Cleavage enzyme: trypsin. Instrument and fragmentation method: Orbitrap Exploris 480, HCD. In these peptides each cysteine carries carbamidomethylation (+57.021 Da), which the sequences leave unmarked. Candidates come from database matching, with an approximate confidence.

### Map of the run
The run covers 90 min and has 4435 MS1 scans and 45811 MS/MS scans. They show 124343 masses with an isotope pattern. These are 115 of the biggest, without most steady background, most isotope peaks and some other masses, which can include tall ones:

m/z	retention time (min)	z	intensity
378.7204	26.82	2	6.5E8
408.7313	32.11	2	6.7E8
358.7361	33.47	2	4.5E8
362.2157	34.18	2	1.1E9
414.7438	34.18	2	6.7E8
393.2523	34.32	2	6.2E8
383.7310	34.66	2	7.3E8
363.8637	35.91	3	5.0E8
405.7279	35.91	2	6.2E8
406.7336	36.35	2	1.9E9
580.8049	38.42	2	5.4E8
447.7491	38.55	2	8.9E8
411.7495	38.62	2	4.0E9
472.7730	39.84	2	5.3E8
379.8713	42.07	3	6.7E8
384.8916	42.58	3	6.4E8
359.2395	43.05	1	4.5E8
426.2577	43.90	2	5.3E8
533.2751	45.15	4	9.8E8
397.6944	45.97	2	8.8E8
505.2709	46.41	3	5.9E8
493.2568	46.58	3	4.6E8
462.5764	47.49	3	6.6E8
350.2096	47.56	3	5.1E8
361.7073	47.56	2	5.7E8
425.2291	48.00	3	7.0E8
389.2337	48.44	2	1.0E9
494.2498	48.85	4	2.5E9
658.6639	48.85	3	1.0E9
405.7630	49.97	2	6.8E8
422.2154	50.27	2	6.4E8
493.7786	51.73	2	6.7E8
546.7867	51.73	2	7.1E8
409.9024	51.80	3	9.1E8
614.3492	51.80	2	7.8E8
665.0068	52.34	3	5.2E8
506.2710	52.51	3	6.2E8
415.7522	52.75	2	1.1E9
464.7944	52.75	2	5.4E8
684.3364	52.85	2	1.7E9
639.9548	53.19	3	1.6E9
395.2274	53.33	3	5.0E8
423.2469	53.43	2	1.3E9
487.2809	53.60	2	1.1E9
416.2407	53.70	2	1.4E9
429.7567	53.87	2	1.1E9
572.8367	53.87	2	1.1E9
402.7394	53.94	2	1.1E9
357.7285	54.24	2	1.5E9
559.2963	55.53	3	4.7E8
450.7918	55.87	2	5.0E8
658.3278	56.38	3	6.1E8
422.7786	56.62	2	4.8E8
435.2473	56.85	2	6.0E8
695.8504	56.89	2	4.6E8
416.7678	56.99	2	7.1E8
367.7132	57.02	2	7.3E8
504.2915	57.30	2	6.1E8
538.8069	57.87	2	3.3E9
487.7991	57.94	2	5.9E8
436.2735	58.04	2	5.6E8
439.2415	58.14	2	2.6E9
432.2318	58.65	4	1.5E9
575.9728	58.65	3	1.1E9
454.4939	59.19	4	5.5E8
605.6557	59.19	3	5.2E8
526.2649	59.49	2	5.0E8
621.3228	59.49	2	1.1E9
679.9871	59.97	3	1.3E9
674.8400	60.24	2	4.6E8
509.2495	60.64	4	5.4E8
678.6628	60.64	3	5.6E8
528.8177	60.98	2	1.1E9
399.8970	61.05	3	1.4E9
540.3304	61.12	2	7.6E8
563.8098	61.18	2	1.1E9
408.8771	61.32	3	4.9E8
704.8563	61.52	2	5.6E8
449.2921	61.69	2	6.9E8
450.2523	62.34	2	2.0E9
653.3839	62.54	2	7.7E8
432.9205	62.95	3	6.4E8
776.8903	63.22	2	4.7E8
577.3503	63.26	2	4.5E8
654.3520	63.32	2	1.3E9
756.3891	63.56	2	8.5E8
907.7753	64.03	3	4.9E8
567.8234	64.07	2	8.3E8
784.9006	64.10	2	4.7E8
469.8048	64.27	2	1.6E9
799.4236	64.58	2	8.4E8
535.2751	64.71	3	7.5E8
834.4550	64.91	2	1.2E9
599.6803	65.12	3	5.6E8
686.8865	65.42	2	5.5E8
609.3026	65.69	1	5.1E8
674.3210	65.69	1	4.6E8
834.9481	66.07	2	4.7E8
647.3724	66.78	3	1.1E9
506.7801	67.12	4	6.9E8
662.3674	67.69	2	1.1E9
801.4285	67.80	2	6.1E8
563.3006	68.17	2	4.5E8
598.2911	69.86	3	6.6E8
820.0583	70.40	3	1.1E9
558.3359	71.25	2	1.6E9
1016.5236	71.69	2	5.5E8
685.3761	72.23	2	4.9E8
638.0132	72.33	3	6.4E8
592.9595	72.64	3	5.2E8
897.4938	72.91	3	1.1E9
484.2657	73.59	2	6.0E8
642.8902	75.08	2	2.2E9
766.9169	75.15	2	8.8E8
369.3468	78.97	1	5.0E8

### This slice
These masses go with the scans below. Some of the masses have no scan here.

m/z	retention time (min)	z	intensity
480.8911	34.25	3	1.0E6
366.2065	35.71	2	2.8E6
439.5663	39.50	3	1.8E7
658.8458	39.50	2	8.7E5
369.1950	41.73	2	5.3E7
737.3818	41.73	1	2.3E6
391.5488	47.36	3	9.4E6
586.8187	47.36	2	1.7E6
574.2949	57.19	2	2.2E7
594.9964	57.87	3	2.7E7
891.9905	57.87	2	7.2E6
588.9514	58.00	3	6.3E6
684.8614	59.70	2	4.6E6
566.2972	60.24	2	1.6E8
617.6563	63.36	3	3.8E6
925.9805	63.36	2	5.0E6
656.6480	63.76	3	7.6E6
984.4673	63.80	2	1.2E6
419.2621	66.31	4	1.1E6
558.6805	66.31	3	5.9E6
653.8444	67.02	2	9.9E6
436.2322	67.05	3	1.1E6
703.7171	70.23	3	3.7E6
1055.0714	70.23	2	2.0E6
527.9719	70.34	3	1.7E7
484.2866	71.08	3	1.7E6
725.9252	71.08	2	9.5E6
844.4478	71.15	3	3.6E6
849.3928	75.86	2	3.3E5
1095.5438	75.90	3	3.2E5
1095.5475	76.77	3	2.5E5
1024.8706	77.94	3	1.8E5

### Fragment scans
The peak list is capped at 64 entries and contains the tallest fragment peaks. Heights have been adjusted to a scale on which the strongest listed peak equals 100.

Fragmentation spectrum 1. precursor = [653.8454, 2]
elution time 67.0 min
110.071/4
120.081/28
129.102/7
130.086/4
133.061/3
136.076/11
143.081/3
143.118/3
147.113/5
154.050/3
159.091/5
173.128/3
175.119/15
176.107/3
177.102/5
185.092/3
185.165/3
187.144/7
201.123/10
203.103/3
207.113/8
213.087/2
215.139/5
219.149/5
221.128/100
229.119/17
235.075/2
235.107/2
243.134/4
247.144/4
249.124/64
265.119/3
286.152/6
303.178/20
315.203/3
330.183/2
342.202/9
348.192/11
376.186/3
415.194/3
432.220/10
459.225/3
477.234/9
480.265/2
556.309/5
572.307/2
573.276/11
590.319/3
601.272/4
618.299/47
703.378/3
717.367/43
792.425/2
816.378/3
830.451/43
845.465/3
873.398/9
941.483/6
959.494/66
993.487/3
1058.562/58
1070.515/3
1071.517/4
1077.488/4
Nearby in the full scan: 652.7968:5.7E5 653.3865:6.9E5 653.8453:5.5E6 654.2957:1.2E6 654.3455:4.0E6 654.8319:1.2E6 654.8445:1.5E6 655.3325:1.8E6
Best hit: TFVELVWEQR (99%)
Annotation: 120.081 [immonium F]; 159.091 [immonium W]; 175.119 [y(1)]; 201.123 [internal-VE-CO]; 215.139 [internal-EL-CO]; 219.149 [internal-FV-CO]; 221.128 [a(2)]; 229.119 [internal-VE]; 243.134 [internal-EL]; 247.144 [internal-FV]; 249.124 [b(2)]; 286.152 [y(2)-NH3]; 303.178 [y(2)]; 330.183 [b(3)-H2O]; 342.202 [internal-VEL]; 348.192 [b(3)]; 376.186 [internal-FVE]; 415.194 [y(3)-NH3]; 432.220 [y(3)]; 459.225 [b(4)-H2O]; 477.234 [b(4)]; 572.307 [b(5)-H2O]; 590.319 [b(5)]; 601.272 [y(4)-NH3]; 618.299 [y(4)]; 717.367 [y(5)]; 830.451 [y(6)]; 941.483 [y(7)-H2O]; 959.494 [y(7)]; 1058.562 [y(8)]

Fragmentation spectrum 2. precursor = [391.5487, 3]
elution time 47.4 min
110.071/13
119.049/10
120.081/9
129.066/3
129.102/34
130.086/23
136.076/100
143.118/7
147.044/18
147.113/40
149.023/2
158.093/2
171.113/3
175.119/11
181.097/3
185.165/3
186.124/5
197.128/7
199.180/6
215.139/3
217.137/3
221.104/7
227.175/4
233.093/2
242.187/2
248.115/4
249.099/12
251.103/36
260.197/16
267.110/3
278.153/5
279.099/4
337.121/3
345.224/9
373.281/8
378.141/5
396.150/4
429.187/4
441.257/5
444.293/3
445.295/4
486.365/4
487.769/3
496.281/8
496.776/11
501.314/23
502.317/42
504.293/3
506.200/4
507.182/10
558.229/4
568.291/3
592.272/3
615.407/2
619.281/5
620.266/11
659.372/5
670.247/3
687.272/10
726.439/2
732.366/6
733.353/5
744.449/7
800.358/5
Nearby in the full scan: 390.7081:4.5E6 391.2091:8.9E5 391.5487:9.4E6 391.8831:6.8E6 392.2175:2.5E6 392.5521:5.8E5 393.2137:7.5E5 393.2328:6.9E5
Best hit: YQHEEILLK (99%)
Annotation: 110.071 [immonium H]; 129.102 [y(1)-H2O]; 130.086 [y(1)-NH3]; 136.076 [immonium Y]; 147.113 [y(1)]; 199.180 [internal-IL-CO]; 227.175 [internal-IL]; 242.187 [y(2)-H2O]; 249.099 [internal-HE-H2O]; 260.197 [y(2)]; 267.110 [internal-HE]; 373.281 [y(3)]; 378.141 [internal-HEE-H2O]; 396.150 [internal-HEE]; 429.187 [b(3)]; 441.257 [y(7)²⁺]; 486.365 [y(4)]; 496.281 [y(8)-H2O²⁺]; 496.776 [y(8)-NH3²⁺]; 558.229 [b(4)]; 615.407 [y(5)]; 670.247 [b(5)-NH3]; 687.272 [b(5)]; 726.439 [y(6)-H2O]; 744.449 [y(6)]; 800.358 [b(6)]

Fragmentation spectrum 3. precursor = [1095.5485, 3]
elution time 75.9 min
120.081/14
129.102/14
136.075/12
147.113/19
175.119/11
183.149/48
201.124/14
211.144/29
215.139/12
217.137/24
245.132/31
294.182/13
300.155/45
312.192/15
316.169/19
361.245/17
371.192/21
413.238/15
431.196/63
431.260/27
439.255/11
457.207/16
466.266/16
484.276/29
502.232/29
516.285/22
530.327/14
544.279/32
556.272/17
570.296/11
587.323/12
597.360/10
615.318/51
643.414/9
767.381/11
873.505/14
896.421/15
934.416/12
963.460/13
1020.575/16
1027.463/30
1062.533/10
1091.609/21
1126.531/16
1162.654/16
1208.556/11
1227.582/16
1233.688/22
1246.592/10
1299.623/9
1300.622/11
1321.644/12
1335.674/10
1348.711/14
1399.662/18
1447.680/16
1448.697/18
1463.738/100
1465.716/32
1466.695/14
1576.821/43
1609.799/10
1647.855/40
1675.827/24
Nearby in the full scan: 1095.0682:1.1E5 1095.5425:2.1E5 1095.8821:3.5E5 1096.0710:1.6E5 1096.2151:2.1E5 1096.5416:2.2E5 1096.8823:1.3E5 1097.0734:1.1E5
Best hit: DLNNVLETGHDIGSPLPITATVMEM[Oxidation]MQTLK (45%) or DLNNVLETGHDIGSPLPITATVMEMM[Oxidation]QTLK (40%)
Annotation, assuming the first: 129.102 [y(1)-H2O]; 147.113 [y(1)]; 201.124 [a(2)]; 294.182 [internal-PIT-H2O]; 312.192 [internal-PIT]; 361.245 [y(3)]; 457.207 [b(4)]; 484.276 [internal-PITAT]; 556.272 [b(5)]; 767.381 [y(6)]; 896.421 [y(7)]; 963.460 [y(8)-CH4SO]; 1027.463 [y(8)]; 1062.533 [y(9)-CH4SO]; 1126.531 [y(9)]; 1208.556 [b(11)]; 1227.582 [y(10)]; 1299.623 [y(24)-H2O²⁺]; 1321.644 [b(12)]; 1335.674 [y(12)-CH4SO]; 1399.662 [y(12)]; 1447.680 [b(14)-H2O]; 1609.799 [y(14)]; 1675.827 [b(16)]

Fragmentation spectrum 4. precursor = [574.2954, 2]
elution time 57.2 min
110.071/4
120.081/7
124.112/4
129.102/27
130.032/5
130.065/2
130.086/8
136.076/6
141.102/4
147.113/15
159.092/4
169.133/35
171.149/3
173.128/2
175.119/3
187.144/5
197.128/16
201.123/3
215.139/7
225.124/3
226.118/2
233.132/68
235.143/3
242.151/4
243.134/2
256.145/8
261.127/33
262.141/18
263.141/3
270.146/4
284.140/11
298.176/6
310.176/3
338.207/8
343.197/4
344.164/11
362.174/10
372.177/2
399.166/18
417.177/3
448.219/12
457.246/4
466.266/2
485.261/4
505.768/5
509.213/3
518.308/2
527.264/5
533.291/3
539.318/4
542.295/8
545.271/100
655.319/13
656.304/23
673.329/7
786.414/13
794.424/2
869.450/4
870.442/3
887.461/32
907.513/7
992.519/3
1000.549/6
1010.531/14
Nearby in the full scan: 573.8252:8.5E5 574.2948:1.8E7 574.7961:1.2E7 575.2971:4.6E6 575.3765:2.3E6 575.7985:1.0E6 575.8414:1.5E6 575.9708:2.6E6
Best hit: M[Oxidation]LTIQPWDK (60%) or M[Oxidation]ITIQPWDK (40%)
Annotation, assuming the first: 129.102 [y(1)-H2O]; 130.086 [y(1)-NH3]; 147.113 [y(1)]; 159.092 [immonium W]; 187.144 [internal-LT-CO]; 197.128 [b(2)-CH4SO]; 215.139 [internal-LT]; 226.118 [internal-QP]; 233.132 [a(2)]; 242.151 [internal-IQ]; 256.145 [internal-PW-CO]; 261.127 [b(2)]; 262.141 [y(2)]; 284.140 [internal-PW]; 298.176 [b(3)-CH4SO]; 343.197 [internal-TIQ]; 344.164 [b(3)-H2O]; 362.174 [b(3)]; 399.166 [internal-PWD]; 448.219 [y(3)]; 457.246 [b(4)-H2O]; 527.264 [y(4)-H2O]; 539.318 [b(5)-CH4SO]; 542.295 [precursor-CH4SO²⁺]; 545.271 [y(4)]; 655.319 [y(5)-H2O]; 656.304 [y(5)-NH3]; 673.329 [y(5)]; 786.414 [y(6)]; 869.450 [y(7)-H2O]; 870.442 [y(7)-NH3]; 887.461 [y(7)]; 1000.549 [y(8)]

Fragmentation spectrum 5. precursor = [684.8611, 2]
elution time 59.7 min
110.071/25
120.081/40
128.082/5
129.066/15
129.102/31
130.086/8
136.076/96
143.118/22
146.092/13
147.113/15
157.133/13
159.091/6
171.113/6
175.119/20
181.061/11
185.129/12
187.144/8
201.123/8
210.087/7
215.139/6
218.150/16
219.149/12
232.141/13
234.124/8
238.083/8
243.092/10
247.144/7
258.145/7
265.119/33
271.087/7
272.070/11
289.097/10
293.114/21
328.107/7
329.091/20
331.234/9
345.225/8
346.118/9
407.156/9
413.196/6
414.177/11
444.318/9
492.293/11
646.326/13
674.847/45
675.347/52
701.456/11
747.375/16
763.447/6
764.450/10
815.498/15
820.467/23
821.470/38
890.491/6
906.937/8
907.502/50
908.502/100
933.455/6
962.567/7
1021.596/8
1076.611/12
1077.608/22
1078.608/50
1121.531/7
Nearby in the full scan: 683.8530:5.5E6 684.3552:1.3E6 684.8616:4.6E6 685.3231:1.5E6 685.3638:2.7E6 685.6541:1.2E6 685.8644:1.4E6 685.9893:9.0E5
Best hit: YENFNGSILIAK (99%)
Annotation: 120.081 [immonium F]; 129.102 [y(1)-H2O]; 130.086 [y(1)-NH3]; 136.076 [immonium Y]; 147.113 [y(1)]; 201.123 [y(2)-NH3]; 218.150 [y(2)]; 258.145 [internal-GSI]; 265.119 [a(2)]; 293.114 [b(2)]; 331.234 [y(3)]; 407.156 [b(3)]; 444.318 [y(4)]; 701.456 [y(7)]; 815.498 [y(8)]; 962.567 [y(9)]; 1076.611 [y(10)]

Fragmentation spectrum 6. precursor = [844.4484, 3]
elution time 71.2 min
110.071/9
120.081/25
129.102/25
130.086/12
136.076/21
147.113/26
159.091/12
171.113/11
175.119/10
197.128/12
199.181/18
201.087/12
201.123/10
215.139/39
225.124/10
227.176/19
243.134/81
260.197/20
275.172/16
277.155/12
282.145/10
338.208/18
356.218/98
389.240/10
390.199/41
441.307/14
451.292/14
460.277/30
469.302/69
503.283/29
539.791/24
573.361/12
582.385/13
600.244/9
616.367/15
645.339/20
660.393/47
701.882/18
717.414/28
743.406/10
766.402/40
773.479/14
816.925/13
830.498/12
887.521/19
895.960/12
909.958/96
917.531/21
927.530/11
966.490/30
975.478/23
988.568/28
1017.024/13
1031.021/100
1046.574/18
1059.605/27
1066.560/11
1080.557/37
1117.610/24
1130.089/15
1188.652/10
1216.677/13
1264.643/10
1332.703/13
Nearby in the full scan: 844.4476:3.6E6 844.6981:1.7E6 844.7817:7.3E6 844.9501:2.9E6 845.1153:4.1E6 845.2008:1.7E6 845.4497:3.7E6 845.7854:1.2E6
Best hit: ELIIIPTTCGTGSEATNISIAELK (99%)
Annotation: 129.102 [y(1)-H2O]; 130.086 [y(1)-NH3]; 147.113 [y(1)]; 199.181 [internal-LI-CO]; 201.087 [internal-EA]; 201.123 [internal-IS]; 215.139 [a(2)]; 225.124 [b(2)-H2O]; 227.176 [internal-LI]; 243.134 [b(2)]; 260.197 [y(2)]; 338.208 [b(3)-H2O]; 356.218 [b(3)]; 389.240 [y(3)]; 441.307 [a(4)]; 451.292 [b(4)-H2O]; 460.277 [y(4)]; 469.302 [b(4)]; 573.361 [y(5)]; 582.385 [b(5)]; 660.393 [y(6)]; 773.479 [y(7)]; 887.521 [y(8)]; 975.478 [y(19)²⁺]; 988.568 [y(9)]; 1059.605 [y(10)]; 1188.652 [y(11)]; 1332.703 [y(13)]

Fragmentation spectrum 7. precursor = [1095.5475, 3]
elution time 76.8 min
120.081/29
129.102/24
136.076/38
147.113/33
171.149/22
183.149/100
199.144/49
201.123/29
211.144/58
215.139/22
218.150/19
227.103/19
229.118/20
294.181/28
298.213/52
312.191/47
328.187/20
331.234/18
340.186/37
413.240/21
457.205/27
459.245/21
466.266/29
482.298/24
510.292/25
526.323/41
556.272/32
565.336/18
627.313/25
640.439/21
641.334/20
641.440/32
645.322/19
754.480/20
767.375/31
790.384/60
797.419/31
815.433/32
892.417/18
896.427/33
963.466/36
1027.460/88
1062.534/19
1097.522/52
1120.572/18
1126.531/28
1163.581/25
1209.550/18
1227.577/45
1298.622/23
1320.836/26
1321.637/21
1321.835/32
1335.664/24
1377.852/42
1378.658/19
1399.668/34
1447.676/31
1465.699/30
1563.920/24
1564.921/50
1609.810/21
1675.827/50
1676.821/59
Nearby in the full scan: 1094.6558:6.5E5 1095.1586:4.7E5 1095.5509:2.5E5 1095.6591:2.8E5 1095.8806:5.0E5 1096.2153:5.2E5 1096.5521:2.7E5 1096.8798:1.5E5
Best hit: DLNNVLETGHDIGSPLPITATVMEMM[Oxidation]QTLK (55%) or DLNNVLETGHDIGSPLPITATVMEM[Oxidation]MQTLK (40%)
Annotation, assuming the first: 129.102 [y(1)-H2O]; 147.113 [y(1)]; 201.123 [a(2)]; 229.118 [b(2)]; 294.181 [internal-PIT-H2O]; 312.191 [internal-PIT]; 457.205 [b(4)]; 556.272 [b(5)]; 767.375 [y(6)]; 896.427 [y(7)]; 963.466 [y(8)-CH4SO]; 1027.460 [y(8)]; 1062.534 [y(9)-CH4SO]; 1120.572 [b(22)-H2O²⁺]; 1126.531 [y(9)]; 1163.581 [y(10)-CH4SO]; 1227.577 [y(10)]; 1298.622 [y(11)]; 1321.637 [b(12)]; 1335.664 [y(12)-CH4SO]; 1378.658 [b(13)]; 1399.668 [y(12)]; 1447.676 [b(14)-H2O]; 1465.699 [b(14)]; 1609.810 [y(14)]; 1675.827 [b(16)]; 1676.821 [b(16) iso1]
Probably co-isolated: VVVIDVGEGPLELINPVIIAK (2+, m/z 1094.15): 199.144 [b(2)]; 218.150 [y(2)]; 298.213 [b(3)]; 331.234 [y(3)]; 526.323 [b(5)]; 640.439 [y(6)]; 754.480 [y(7)]

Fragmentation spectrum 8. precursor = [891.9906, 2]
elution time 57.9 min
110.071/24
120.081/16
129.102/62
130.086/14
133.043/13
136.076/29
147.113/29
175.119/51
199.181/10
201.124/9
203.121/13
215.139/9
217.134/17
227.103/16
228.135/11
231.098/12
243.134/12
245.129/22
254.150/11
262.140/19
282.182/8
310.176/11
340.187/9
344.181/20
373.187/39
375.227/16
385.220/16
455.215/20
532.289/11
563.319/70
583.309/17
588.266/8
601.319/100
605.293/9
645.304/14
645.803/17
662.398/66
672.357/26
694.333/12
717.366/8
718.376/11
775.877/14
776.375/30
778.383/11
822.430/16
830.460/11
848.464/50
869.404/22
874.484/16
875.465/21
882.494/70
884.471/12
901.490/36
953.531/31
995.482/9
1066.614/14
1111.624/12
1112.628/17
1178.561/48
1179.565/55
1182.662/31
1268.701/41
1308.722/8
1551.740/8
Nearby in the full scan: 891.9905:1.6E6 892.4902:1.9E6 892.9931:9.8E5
Best hit: KFAQNQLAPLAPELDK (99%)
Annotation: 120.081 [immonium F]; 129.102 [y(1)-H2O]; 130.086 [y(1)-NH3]; 147.113 [y(1)]; 262.140 [y(2)]; 282.182 [internal-LAP]; 340.187 [internal-PEL]; 375.227 [y(3)]; 455.215 [internal-PELD]; 583.309 [y(5)-H2O]; 601.319 [y(5)]; 672.357 [y(6)]; 717.366 [b(6)]; 830.460 [b(7)]; 882.494 [y(8)]; 884.471 [b(8)-NH3]; 901.490 [b(8)]; 953.531 [y(9)]; 1066.614 [y(10)]; 1111.624 [b(10)]; 1182.662 [b(11)]; 1308.722 [y(12)]

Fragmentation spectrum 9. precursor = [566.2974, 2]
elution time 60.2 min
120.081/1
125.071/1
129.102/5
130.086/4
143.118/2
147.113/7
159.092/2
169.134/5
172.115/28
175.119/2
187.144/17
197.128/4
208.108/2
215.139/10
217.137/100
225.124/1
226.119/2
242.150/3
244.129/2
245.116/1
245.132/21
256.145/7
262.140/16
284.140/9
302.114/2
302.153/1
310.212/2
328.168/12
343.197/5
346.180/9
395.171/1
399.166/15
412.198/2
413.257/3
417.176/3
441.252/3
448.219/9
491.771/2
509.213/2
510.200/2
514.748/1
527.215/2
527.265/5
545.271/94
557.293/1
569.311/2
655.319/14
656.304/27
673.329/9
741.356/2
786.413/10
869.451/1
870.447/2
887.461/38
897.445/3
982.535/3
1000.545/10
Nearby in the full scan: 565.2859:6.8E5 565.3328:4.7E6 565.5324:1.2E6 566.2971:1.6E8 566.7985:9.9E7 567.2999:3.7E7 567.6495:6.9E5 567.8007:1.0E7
Best hit: MLTIQPWDK (60%) or MITIQPWDK (40%)
Annotation, assuming the first: 129.102 [y(1)-H2O]; 130.086 [y(1)-NH3]; 147.113 [y(1)]; 159.092 [immonium W]; 187.144 [internal-LT-CO]; 197.128 [internal-LT-H2O]; 215.139 [internal-LT]; 217.137 [a(2)]; 226.119 [internal-QP]; 242.150 [internal-IQ]; 244.129 [y(2)-H2O]; 245.116 [y(2)-NH3]; 245.132 [b(2)]; 256.145 [internal-PW-CO]; 262.140 [y(2)]; 284.140 [internal-PW]; 302.114 [internal-WD]; 328.168 [b(3)-H2O]; 343.197 [internal-TIQ]; 346.180 [b(3)]; 399.166 [internal-PWD]; 412.198 [internal-QPW]; 441.252 [b(4)-H2O]; 448.219 [y(3)]; 491.771 [y(8)-H2O²⁺]; 527.265 [y(4)-H2O]; 545.271 [y(4)]; 557.293 [precursor-H2O²⁺]; 569.311 [b(5)-H2O]; 655.319 [y(5)-H2O]; 656.304 [y(5)-NH3]; 673.329 [y(5)]; 786.413 [y(6)]; 869.451 [y(7)-H2O]; 870.447 [b(7)]; 887.461 [y(7)]; 982.535 [y(8)-H2O]; 1000.545 [y(8)]

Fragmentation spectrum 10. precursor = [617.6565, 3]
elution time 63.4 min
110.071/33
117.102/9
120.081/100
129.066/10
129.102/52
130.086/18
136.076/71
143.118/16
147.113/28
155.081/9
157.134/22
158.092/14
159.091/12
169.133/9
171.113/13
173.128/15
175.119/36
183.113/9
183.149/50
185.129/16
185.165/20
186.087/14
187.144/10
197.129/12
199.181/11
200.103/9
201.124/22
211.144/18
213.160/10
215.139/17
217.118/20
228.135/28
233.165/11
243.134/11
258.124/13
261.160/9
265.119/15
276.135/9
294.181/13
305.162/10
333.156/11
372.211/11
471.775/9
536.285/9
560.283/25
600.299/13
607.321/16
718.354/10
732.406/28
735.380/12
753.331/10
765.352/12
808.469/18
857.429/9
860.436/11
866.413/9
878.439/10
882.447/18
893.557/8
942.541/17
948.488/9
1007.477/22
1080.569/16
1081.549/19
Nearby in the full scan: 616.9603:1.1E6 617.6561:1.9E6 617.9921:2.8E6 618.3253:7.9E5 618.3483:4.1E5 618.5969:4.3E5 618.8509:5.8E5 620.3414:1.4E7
Best hit: VQFGQPIAQFQANQFK (99%)
Annotation: 120.081 [immonium F]; 129.102 [y(1)-H2O]; 130.086 [y(1)-NH3]; 147.113 [y(1)]; 228.135 [b(2)]; 294.181 [y(2)]; 333.156 [internal-QFG]; 536.285 [y(4)]; 560.283 [b(5)]; 607.321 [y(5)]; 718.354 [y(6)-NH3]; 735.380 [y(6)]; 882.447 [y(7)]; 1081.549 [y(9)]

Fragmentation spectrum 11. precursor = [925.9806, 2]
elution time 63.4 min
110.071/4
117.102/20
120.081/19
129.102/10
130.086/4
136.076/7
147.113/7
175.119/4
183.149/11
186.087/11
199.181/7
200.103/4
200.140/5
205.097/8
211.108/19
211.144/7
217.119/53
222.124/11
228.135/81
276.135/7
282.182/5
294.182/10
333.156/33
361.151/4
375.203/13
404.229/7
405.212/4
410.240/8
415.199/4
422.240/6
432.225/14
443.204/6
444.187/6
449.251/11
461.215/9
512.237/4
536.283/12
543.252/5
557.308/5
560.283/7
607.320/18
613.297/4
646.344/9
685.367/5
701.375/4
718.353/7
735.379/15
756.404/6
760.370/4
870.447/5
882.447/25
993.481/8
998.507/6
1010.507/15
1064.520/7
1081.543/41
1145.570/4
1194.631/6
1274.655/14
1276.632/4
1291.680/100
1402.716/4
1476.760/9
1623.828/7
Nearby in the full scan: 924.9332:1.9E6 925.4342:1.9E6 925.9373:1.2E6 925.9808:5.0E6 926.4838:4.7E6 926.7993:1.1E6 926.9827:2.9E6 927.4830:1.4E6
The same neutral mass as scan 10, at another charge and at about the same time. Shared peaks include that scan's b(5), y(1), y(2), y(4), y(5), y(6), y(7) and y(9).
Best hit: VQFGQPIAQFQANQFK (99%)
Annotation: 120.081 [immonium F]; 129.102 [y(1)-H2O]; 130.086 [y(1)-NH3]; 147.113 [y(1)]; 183.149 [internal-PI-CO]; 186.087 [internal-GQ]; 200.103 [internal-AQ]; 200.140 [a(2)]; 205.097 [internal-FG]; 211.108 [b(2)-NH3]; 211.144 [internal-PI]; 228.135 [b(2)]; 276.135 [internal-QF]; 282.182 [internal-PIA]; 294.182 [y(2)]; 333.156 [internal-QFG]; 375.203 [b(3)]; 404.229 [y(3)-H2O]; 405.212 [y(3)-NH3]; 410.240 [internal-QPIA]; 415.199 [b(4)-NH3]; 422.240 [y(3)]; 432.225 [b(4)]; 461.215 [internal-QFGQ]; 536.283 [y(4)]; 543.252 [b(5)-NH3]; 557.308 [internal-PIAQF]; 560.283 [b(5)]; 607.320 [y(5)]; 646.344 [y(11)²⁺]; 685.367 [internal-PIAQFQ]; 718.353 [y(6)-NH3]; 735.379 [y(6)]; 882.447 [y(7)]; 993.481 [y(8)-NH3]; 1010.507 [y(8)]; 1064.520 [y(9)-NH3]; 1081.543 [y(9)]; 1194.631 [y(10)]; 1274.655 [y(11)-NH3]; 1291.680 [y(11)]; 1402.716 [y(12)-NH3]; 1476.760 [y(13)]; 1623.828 [y(14)]

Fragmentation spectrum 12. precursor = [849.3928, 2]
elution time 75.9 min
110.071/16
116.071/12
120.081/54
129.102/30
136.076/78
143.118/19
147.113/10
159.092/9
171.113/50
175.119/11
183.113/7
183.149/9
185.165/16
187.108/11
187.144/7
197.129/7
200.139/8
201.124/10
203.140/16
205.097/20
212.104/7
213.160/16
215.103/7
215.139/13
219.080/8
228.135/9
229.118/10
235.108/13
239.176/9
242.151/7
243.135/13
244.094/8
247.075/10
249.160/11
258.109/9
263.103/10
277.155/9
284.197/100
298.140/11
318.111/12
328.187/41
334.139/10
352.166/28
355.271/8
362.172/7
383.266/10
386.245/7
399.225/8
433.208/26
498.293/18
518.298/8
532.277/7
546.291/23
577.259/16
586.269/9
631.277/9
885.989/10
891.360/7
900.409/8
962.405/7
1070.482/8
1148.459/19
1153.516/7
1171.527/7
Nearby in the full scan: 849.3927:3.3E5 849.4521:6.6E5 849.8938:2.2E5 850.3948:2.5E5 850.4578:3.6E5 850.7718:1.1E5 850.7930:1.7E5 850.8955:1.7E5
Best hit: ELMQEMEAEGLAYLA (75%)
Annotation: 136.076 [immonium Y]; 203.140 [y(2)]; 215.139 [a(2)]; 243.135 [b(2)]; 631.277 [b(5)]; 891.360 [b(7)]; 962.405 [b(8)]; 1148.459 [b(10)]

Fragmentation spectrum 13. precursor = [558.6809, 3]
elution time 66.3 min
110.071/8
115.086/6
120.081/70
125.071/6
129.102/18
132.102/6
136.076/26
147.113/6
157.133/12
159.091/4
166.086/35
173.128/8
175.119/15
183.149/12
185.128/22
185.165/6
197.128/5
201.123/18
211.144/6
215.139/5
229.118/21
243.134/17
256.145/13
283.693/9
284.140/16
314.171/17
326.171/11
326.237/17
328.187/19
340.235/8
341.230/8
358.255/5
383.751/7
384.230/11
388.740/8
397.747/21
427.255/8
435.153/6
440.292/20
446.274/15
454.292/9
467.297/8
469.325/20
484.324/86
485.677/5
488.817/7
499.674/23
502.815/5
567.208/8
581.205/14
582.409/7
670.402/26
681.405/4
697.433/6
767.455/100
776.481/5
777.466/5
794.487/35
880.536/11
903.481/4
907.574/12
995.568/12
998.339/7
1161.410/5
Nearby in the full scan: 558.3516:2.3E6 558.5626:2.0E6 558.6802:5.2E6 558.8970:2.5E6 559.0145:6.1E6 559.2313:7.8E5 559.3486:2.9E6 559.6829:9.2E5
Best hit: RAIKPLDLPWPVLR (99%)
Annotation: 157.133 [internal-AI-CO]; 159.091 [immonium W]; 175.119 [y(1)]; 183.149 [internal-PL-CO]; 185.128 [internal-AI]; 197.128 [internal-PV]; 201.123 [internal-LD-CO]; 211.144 [internal-PL]; 229.118 [internal-LD]; 256.145 [internal-PW-CO]; 283.693 [b(5)²⁺]; 284.140 [internal-PW]; 326.171 [internal-PLD]; 340.235 [b(6)²⁺]; 341.230 [b(3)]; 384.230 [y(6)²⁺]; 388.740 [b(7)-H2O²⁺]; 397.747 [b(7)²⁺]; 454.292 [b(8)²⁺]; 467.297 [y(4)-NH3]; 469.325 [b(4)]; 484.324 [y(4)]; 502.815 [b(9)²⁺]; 670.402 [y(5)]; 767.455 [y(6)]; 776.481 [b(7)-H2O]; 777.466 [b(7)-NH3]; 794.487 [b(7)]; 880.536 [y(7)]; 907.574 [b(8)]; 995.568 [y(8)]

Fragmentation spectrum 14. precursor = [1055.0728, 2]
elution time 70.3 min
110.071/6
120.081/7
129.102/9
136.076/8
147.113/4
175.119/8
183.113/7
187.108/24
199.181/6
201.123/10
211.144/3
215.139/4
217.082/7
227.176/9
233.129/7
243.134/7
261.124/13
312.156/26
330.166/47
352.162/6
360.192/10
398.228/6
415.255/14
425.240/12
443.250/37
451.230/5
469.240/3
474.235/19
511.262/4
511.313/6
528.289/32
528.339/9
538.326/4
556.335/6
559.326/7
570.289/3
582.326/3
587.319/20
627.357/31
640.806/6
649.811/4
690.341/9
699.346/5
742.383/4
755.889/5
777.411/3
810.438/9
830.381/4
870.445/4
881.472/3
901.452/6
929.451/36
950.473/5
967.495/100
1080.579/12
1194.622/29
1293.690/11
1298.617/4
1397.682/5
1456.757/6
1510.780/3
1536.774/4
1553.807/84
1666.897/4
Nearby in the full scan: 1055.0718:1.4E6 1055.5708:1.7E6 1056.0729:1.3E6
Best hit: LSELLPYVNIPQDVPANAR (99%)
Annotation: 136.076 [immonium Y]; 175.119 [y(1)]; 183.113 [b(2)-H2O]; 199.181 [internal-LL-CO]; 201.123 [b(2)]; 211.144 [internal-LP]; 215.139 [internal-EL-CO]; 217.082 [internal-SE]; 227.176 [internal-LL]; 233.129 [internal-PY-CO]; 243.134 [internal-EL]; 261.124 [internal-PY]; 312.156 [b(3)-H2O]; 330.166 [b(3)]; 360.192 [internal-PYV]; 415.255 [a(4)]; 425.240 [b(4)-H2O]; 443.250 [b(4)]; 474.235 [internal-PYVN]; 511.262 [y(5)-NH3]; 528.289 [y(5)]; 528.339 [a(5)]; 538.326 [b(5)-H2O]; 556.335 [b(5)]; 587.319 [internal-PYVNI]; 627.357 [y(6)]; 742.383 [y(7)]; 777.411 [y(14)²⁺]; 870.445 [y(8)]; 950.473 [y(9)-NH3]; 967.495 [y(9)]; 1080.579 [y(10)]; 1194.622 [y(11)]; 1293.690 [y(12)]; 1456.757 [y(13)]; 1536.774 [y(14)-NH3]; 1553.807 [y(14)]; 1666.897 [y(15)]

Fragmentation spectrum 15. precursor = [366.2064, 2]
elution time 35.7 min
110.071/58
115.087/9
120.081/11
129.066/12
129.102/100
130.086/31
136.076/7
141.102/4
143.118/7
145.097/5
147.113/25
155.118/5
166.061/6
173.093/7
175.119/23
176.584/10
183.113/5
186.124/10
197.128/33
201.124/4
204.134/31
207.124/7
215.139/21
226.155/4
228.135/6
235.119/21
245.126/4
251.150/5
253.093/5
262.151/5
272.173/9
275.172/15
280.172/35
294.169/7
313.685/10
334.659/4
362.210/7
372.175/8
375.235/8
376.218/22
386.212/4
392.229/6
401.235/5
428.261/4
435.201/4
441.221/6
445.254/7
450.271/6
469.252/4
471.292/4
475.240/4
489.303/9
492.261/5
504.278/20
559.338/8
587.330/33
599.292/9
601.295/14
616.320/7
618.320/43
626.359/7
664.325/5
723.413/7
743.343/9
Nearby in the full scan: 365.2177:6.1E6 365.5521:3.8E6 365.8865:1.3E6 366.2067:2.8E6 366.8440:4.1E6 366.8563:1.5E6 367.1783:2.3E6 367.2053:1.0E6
Best hit: LGGEVTR (45%)
Annotation: 143.118 [a(2)]; 175.119 [y(1)]; 228.135 [b(3)]; 375.235 [y(3)]; 504.278 [y(4)]; 601.295 [y(6)-NH3]; 618.320 [y(6)]

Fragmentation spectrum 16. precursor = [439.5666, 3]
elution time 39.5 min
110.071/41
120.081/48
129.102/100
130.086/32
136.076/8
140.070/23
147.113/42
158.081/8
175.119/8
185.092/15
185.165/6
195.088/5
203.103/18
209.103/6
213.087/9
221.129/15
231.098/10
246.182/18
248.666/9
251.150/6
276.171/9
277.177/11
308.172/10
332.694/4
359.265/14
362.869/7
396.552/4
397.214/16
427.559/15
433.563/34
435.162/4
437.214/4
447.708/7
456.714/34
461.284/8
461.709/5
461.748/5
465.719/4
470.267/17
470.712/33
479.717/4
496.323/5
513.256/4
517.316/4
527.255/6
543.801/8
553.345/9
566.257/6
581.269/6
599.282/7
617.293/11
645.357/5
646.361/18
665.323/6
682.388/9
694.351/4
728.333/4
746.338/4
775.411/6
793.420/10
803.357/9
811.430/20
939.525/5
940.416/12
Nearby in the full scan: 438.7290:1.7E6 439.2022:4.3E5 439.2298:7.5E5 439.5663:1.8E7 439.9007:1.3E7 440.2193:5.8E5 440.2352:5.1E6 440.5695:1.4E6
Best hit: ETFKEEGHLVK (99%)
Annotation: 110.071 [immonium H]; 120.081 [immonium F]; 129.102 [y(1)-H2O]; 130.086 [y(1)-NH3]; 147.113 [y(1)]; 195.088 [internal-GH]; 203.103 [a(2)]; 213.087 [b(2)-H2O]; 231.098 [b(2)]; 246.182 [y(2)]; 248.666 [y(4)²⁺]; 251.150 [internal-HL]; 276.171 [internal-FK]; 277.177 [y(5)²⁺]; 308.172 [internal-GHL]; 332.694 [y(6)-H2O²⁺]; 359.265 [y(3)]; 362.869 [y(9)³⁺]; 396.552 [y(10)³⁺]; 397.214 [y(7)-H2O²⁺]; 433.563 [precursor-H2O³⁺]; 437.214 [internal-EGHL]; 470.267 [y(8)²⁺]; 470.712 [b(8)-H2O²⁺]; 479.717 [b(8)²⁺]; 496.323 [y(4)]; 527.255 [b(9)-H2O²⁺]; 543.801 [y(9)²⁺]; 553.345 [y(5)]; 617.293 [b(5)-H2O]; 682.388 [y(6)]; 746.338 [b(6)-H2O]; 793.420 [y(7)-H2O]; 803.357 [b(7)-H2O]; 811.430 [y(7)]; 939.525 [y(8)]; 940.416 [b(8)-H2O]

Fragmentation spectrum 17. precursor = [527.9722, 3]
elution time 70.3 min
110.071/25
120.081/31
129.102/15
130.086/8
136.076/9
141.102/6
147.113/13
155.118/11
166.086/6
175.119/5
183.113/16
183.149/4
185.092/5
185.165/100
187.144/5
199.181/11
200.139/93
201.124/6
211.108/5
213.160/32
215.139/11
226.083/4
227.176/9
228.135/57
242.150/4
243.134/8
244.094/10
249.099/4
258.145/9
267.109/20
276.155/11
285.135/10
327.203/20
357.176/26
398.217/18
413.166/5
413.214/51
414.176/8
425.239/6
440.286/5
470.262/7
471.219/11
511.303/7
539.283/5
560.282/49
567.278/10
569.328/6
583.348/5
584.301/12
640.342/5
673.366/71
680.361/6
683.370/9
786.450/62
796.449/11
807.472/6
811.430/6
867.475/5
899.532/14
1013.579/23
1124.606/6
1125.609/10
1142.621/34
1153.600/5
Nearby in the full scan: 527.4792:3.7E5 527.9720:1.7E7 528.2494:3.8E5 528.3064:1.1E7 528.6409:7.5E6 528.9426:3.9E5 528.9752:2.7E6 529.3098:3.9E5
Best hit: VLNIENIILFHEK (99%)
Annotation: 110.071 [immonium H]; 120.081 [immonium F]; 129.102 [y(1)-H2O]; 130.086 [y(1)-NH3]; 147.113 [y(1)]; 185.165 [a(2)]; 199.181 [internal-II-CO]; 200.139 [internal-LN-CO]; 213.160 [b(2)]; 215.139 [internal-IE-CO]; 226.083 [internal-EN-H2O]; 227.176 [internal-II]; 228.135 [internal-LN]; 243.134 [internal-IE]; 244.094 [internal-EN]; 249.099 [internal-HE-H2O]; 258.145 [y(2)-H2O]; 267.109 [internal-HE]; 276.155 [y(2)]; 285.135 [internal-FH]; 327.203 [b(3)]; 357.176 [internal-NIE]; 398.217 [internal-LFH]; 413.214 [y(3)]; 414.176 [internal-FHE]; 440.286 [b(4)]; 470.262 [internal-LNIE]; 471.219 [internal-NIEN]; 511.303 [internal-ILFH]; 560.282 [y(4)]; 569.328 [b(5)]; 673.366 [y(5)]; 683.370 [b(6)]; 786.450 [y(6)]; 796.449 [b(7)]; 899.532 [y(7)]; 1013.579 [y(8)]; 1124.606 [y(9)-H2O]; 1142.621 [y(9)]

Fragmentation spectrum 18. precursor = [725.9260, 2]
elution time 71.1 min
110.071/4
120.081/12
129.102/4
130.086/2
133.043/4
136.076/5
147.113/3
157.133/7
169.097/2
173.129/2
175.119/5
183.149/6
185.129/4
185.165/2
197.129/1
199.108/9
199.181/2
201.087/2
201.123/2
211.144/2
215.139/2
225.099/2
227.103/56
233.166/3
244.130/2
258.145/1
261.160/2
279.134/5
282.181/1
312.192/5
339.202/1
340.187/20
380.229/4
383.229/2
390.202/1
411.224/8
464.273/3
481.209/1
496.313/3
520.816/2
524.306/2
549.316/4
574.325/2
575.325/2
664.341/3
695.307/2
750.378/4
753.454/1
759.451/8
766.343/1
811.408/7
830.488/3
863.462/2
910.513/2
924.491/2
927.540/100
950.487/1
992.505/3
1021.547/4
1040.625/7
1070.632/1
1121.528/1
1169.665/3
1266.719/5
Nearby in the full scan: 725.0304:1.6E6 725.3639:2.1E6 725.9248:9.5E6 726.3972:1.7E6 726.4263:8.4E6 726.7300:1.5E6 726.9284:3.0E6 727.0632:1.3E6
Best hit: ALPEIPAPQIFVR (99%)
Annotation: 120.081 [immonium F]; 157.133 [a(2)]; 169.097 [internal-PA]; 175.119 [y(1)]; 183.149 [internal-LP-CO]; 185.129 [b(2)]; 199.108 [internal-PE-CO]; 211.144 [internal-LP]; 227.103 [internal-PE]; 233.166 [internal-IF-CO]; 261.160 [internal-IF]; 282.181 [b(3)]; 339.202 [internal-PQI]; 340.187 [internal-LPE]; 380.229 [y(6)²⁺]; 383.229 [a(4)]; 411.224 [b(4)]; 464.273 [y(8)²⁺]; 496.313 [a(5)]; 520.816 [y(9)²⁺]; 524.306 [b(5)]; 759.451 [y(6)]; 830.488 [y(7)]; 910.513 [y(8)-NH3]; 927.540 [y(8)]; 1040.625 [y(9)]; 1169.665 [y(10)]; 1266.719 [y(11)]

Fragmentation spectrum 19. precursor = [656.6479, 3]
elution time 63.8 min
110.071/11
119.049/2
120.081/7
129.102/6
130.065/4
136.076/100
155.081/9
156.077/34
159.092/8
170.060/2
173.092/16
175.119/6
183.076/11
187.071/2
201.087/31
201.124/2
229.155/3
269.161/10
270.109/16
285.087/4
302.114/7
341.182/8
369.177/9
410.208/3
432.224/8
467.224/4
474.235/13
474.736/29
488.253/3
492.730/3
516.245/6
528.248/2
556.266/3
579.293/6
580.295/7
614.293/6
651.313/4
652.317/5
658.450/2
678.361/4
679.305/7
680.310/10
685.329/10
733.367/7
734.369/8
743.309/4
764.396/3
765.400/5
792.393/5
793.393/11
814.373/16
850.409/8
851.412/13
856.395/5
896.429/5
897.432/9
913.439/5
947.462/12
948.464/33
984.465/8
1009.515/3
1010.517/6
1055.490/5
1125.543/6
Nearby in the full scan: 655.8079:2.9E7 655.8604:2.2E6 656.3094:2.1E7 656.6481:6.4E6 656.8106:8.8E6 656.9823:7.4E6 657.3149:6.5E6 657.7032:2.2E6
Best hit: ADAYGHGALQAVEAFYER (99%)
Annotation: 110.071 [immonium H]; 120.081 [immonium F]; 136.076 [immonium Y]; 175.119 [y(1)]; 187.071 [b(2)]; 467.224 [y(3)]; 492.730 [b(10)²⁺]; 528.248 [b(11)²⁺]; 614.293 [y(4)]; 685.329 [y(5)]; 743.309 [b(8)]; 814.373 [y(6)]; 856.395 [b(9)]; 913.439 [y(7)]; 984.465 [precursor²⁺]; 1055.490 [b(11)]

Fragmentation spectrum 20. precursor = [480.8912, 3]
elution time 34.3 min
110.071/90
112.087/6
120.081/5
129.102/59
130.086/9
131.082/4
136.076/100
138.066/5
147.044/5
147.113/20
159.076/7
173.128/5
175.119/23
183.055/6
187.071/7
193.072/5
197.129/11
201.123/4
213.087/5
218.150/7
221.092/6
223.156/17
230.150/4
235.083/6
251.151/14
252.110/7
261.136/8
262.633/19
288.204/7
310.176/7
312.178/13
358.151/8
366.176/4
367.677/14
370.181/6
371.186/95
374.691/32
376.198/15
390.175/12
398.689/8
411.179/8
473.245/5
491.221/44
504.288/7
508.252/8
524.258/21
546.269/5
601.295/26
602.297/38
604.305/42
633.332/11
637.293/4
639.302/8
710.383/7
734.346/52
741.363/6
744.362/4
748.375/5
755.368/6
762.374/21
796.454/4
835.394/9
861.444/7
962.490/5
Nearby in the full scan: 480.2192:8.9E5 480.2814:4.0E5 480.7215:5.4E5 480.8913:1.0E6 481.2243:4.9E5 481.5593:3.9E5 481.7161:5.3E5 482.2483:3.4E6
Best hit: YGEETVEESNRK (99%)
Annotation: 112.087 [immonium R-NH3]; 129.102 [y(1)-H2O]; 130.086 [y(1)-NH3]; 136.076 [immonium Y]; 147.113 [y(1)]; 221.092 [b(2)]; 504.288 [y(4)]; 546.269 [y(9)²⁺]; 633.332 [y(5)]; 639.302 [y(11)²⁺]; 744.362 [y(6)-H2O]; 762.374 [y(6)]; 861.444 [y(7)]; 962.490 [y(8)]

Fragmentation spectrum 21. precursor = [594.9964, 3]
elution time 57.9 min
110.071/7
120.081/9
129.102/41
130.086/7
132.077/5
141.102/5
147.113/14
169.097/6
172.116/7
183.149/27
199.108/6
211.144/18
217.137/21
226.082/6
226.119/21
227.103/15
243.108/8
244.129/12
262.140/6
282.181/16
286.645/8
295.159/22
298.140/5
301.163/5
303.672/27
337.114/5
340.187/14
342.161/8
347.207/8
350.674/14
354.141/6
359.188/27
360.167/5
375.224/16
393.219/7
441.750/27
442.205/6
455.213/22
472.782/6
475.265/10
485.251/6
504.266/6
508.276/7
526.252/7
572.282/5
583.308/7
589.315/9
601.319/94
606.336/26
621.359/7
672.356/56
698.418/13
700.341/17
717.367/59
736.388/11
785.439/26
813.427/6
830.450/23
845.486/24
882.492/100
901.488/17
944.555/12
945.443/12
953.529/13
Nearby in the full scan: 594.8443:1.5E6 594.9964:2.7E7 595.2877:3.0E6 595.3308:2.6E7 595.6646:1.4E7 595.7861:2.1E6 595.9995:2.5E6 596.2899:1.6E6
The same neutral mass as scan 8, at another charge and at about the same time. Recurring here: scan 8's b(8), y(1), y(2), y(3), y(5), y(6), y(8) and y(9).
Best hit: KFAQNQLAPLAPELDK (99%)
Annotation: 120.081 [immonium F]; 129.102 [y(1)-H2O]; 130.086 [y(1)-NH3]; 141.102 [internal-AP-CO]; 147.113 [y(1)]; 169.097 [internal-AP]; 183.149 [internal-PL-CO]; 199.108 [internal-PE-CO]; 211.144 [internal-PL]; 227.103 [internal-PE]; 243.108 [internal-QN]; 244.129 [y(2)-H2O]; 262.140 [y(2)]; 282.181 [internal-LAP]; 286.645 [b(5)-NH3²⁺]; 295.159 [b(5)²⁺]; 298.140 [internal-APE]; 301.163 [y(5)²⁺]; 340.187 [internal-PEL]; 347.207 [b(3)]; 350.674 [b(6)-NH3²⁺]; 359.188 [b(6)²⁺]; 375.224 [y(3)]; 393.219 [y(7)²⁺]; 441.750 [y(8)²⁺]; 442.205 [internal-AQNQ]; 455.213 [internal-PELD]; 475.265 [b(4)]; 504.266 [y(4)]; 508.276 [internal-PLAPE]; 572.282 [b(5)-NH3]; 583.308 [y(5)-H2O]; 589.315 [b(5)]; 601.319 [y(5)]; 621.359 [internal-PLAPEL]; 672.356 [y(6)]; 700.341 [b(6)-NH3]; 717.367 [b(6)]; 785.439 [y(7)]; 813.427 [b(7)-NH3]; 830.450 [b(7)]; 882.492 [y(8)]; 901.488 [b(8)]; 953.529 [y(9)]

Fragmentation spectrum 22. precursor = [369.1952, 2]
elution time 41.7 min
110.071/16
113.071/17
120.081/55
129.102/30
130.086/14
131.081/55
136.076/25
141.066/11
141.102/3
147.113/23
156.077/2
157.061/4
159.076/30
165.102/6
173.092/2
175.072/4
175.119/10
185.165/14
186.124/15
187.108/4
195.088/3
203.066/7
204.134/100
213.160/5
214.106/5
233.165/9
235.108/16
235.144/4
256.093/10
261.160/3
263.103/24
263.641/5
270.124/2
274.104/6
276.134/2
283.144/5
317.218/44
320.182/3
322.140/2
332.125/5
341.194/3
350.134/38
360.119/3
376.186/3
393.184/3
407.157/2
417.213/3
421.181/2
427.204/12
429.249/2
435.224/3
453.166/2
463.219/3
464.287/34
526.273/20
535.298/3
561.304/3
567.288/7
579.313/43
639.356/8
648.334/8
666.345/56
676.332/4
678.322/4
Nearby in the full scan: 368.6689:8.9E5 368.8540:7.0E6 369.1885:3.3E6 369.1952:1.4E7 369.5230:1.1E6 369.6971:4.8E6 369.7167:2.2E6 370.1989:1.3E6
Best hit: ASDFIGK (95%)
Annotation: 120.081 [immonium F]; 129.102 [y(1)-H2O]; 130.086 [y(1)-NH3]; 131.081 [a(2)]; 141.066 [b(2)-H2O]; 147.113 [y(1)]; 159.076 [b(2)]; 175.072 [internal-SD-CO]; 186.124 [y(2)-H2O]; 187.108 [y(2)-NH3]; 203.066 [internal-SD]; 204.134 [y(2)]; 233.165 [internal-FI-CO]; 235.108 [internal-DF-CO]; 256.093 [b(3)-H2O]; 261.160 [internal-FI]; 263.103 [internal-DF]; 274.104 [b(3)]; 317.218 [y(3)]; 332.125 [internal-SDF-H2O]; 350.134 [internal-SDF]; 376.186 [internal-DFI]; 463.219 [internal-SDFI]; 464.287 [y(4)]; 561.304 [y(5)-H2O]; 579.313 [y(5)]; 648.334 [y(6)-H2O]; 666.345 [y(6)]

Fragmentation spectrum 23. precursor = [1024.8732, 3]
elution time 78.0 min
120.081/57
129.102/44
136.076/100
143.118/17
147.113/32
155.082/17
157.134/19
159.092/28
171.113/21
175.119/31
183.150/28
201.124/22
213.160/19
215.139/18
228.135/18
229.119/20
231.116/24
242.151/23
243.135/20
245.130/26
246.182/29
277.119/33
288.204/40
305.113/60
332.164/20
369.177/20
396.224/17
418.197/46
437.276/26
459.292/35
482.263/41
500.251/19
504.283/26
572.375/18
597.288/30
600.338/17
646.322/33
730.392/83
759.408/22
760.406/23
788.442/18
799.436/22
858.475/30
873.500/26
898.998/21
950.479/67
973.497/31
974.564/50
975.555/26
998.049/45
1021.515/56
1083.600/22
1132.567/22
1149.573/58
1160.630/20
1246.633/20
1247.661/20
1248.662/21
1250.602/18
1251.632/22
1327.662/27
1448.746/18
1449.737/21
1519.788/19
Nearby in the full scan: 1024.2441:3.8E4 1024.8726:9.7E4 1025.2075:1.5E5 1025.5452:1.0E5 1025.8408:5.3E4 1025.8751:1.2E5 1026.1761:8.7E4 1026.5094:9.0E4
Best hit: AGIEQFLVDPGVLDVASNSWTTEAINVVK (99%)
Annotation: 120.081 [immonium F]; 129.102 [y(1)-H2O]; 147.113 [y(1)]; 159.092 [immonium W]; 242.151 [b(3)]; 246.182 [y(2)]; 369.177 [internal-VDPG]; 459.292 [y(4)]; 482.263 [internal-PGVLD]; 572.375 [y(5)]; 646.322 [b(6)]; 759.408 [b(7)]; 760.406 [y(14)²⁺]; 858.475 [b(8)]; 873.500 [y(8)]; 973.497 [b(9)]; 974.564 [y(9)]; 1160.630 [y(10)]; 1247.661 [y(11)]; 1248.662 [y(11) iso1]; 1448.746 [y(13)]; 1449.737 [y(13) iso1]; 1519.788 [y(14)]

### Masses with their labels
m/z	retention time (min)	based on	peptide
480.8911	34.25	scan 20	YGEETVEESNRK
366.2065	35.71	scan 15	LGGEVTR (only a guess)
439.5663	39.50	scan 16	ETFKEEGHLVK
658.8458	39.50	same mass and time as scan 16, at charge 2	ETFKEEGHLVK
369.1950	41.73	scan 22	ASDFIGK
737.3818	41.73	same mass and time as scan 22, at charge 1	ASDFIGK
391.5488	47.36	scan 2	YQHEEILLK
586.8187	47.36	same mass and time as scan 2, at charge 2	YQHEEILLK
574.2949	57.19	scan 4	M[Oxidation]LTIQPWDK (I or L uncertain)
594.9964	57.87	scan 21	KFAQNQLAPLAPELDK
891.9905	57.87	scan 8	KFAQNQLAPLAPELDK
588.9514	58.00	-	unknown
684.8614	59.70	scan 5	YENFNGSILIAK
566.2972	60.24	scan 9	MLTIQPWDK (I or L uncertain)
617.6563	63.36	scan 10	VQFGQPIAQFQANQFK
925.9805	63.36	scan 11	VQFGQPIAQFQANQFK
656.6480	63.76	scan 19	ADAYGHGALQAVEAFYER
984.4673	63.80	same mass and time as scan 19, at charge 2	ADAYGHGALQAVEAFYER
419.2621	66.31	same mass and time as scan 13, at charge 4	RAIKPLDLPWPVLR
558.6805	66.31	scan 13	RAIKPLDLPWPVLR
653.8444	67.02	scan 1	TFVELVWEQR
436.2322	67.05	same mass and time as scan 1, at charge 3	TFVELVWEQR
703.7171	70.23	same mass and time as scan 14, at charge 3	LSELLPYVNIPQDVPANAR
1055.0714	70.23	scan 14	LSELLPYVNIPQDVPANAR
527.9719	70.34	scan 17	VLNIENIILFHEK
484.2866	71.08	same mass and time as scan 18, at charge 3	ALPEIPAPQIFVR
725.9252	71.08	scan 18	ALPEIPAPQIFVR
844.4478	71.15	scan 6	ELIIIPTTCGTGSEATNISIAELK
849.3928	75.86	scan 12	ELMQEMEAEGLAYLA (uncertain)
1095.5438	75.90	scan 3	DLNNVLETGHDIGSPLPITATVMEM[Oxidation]MQTLK (site uncertain)
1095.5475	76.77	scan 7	DLNNVLETGHDIGSPLPITATVMEMM[Oxidation]QTLK (site uncertain)
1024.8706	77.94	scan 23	AGIEQFLVDPGVLDVASNSWTTEAINVVK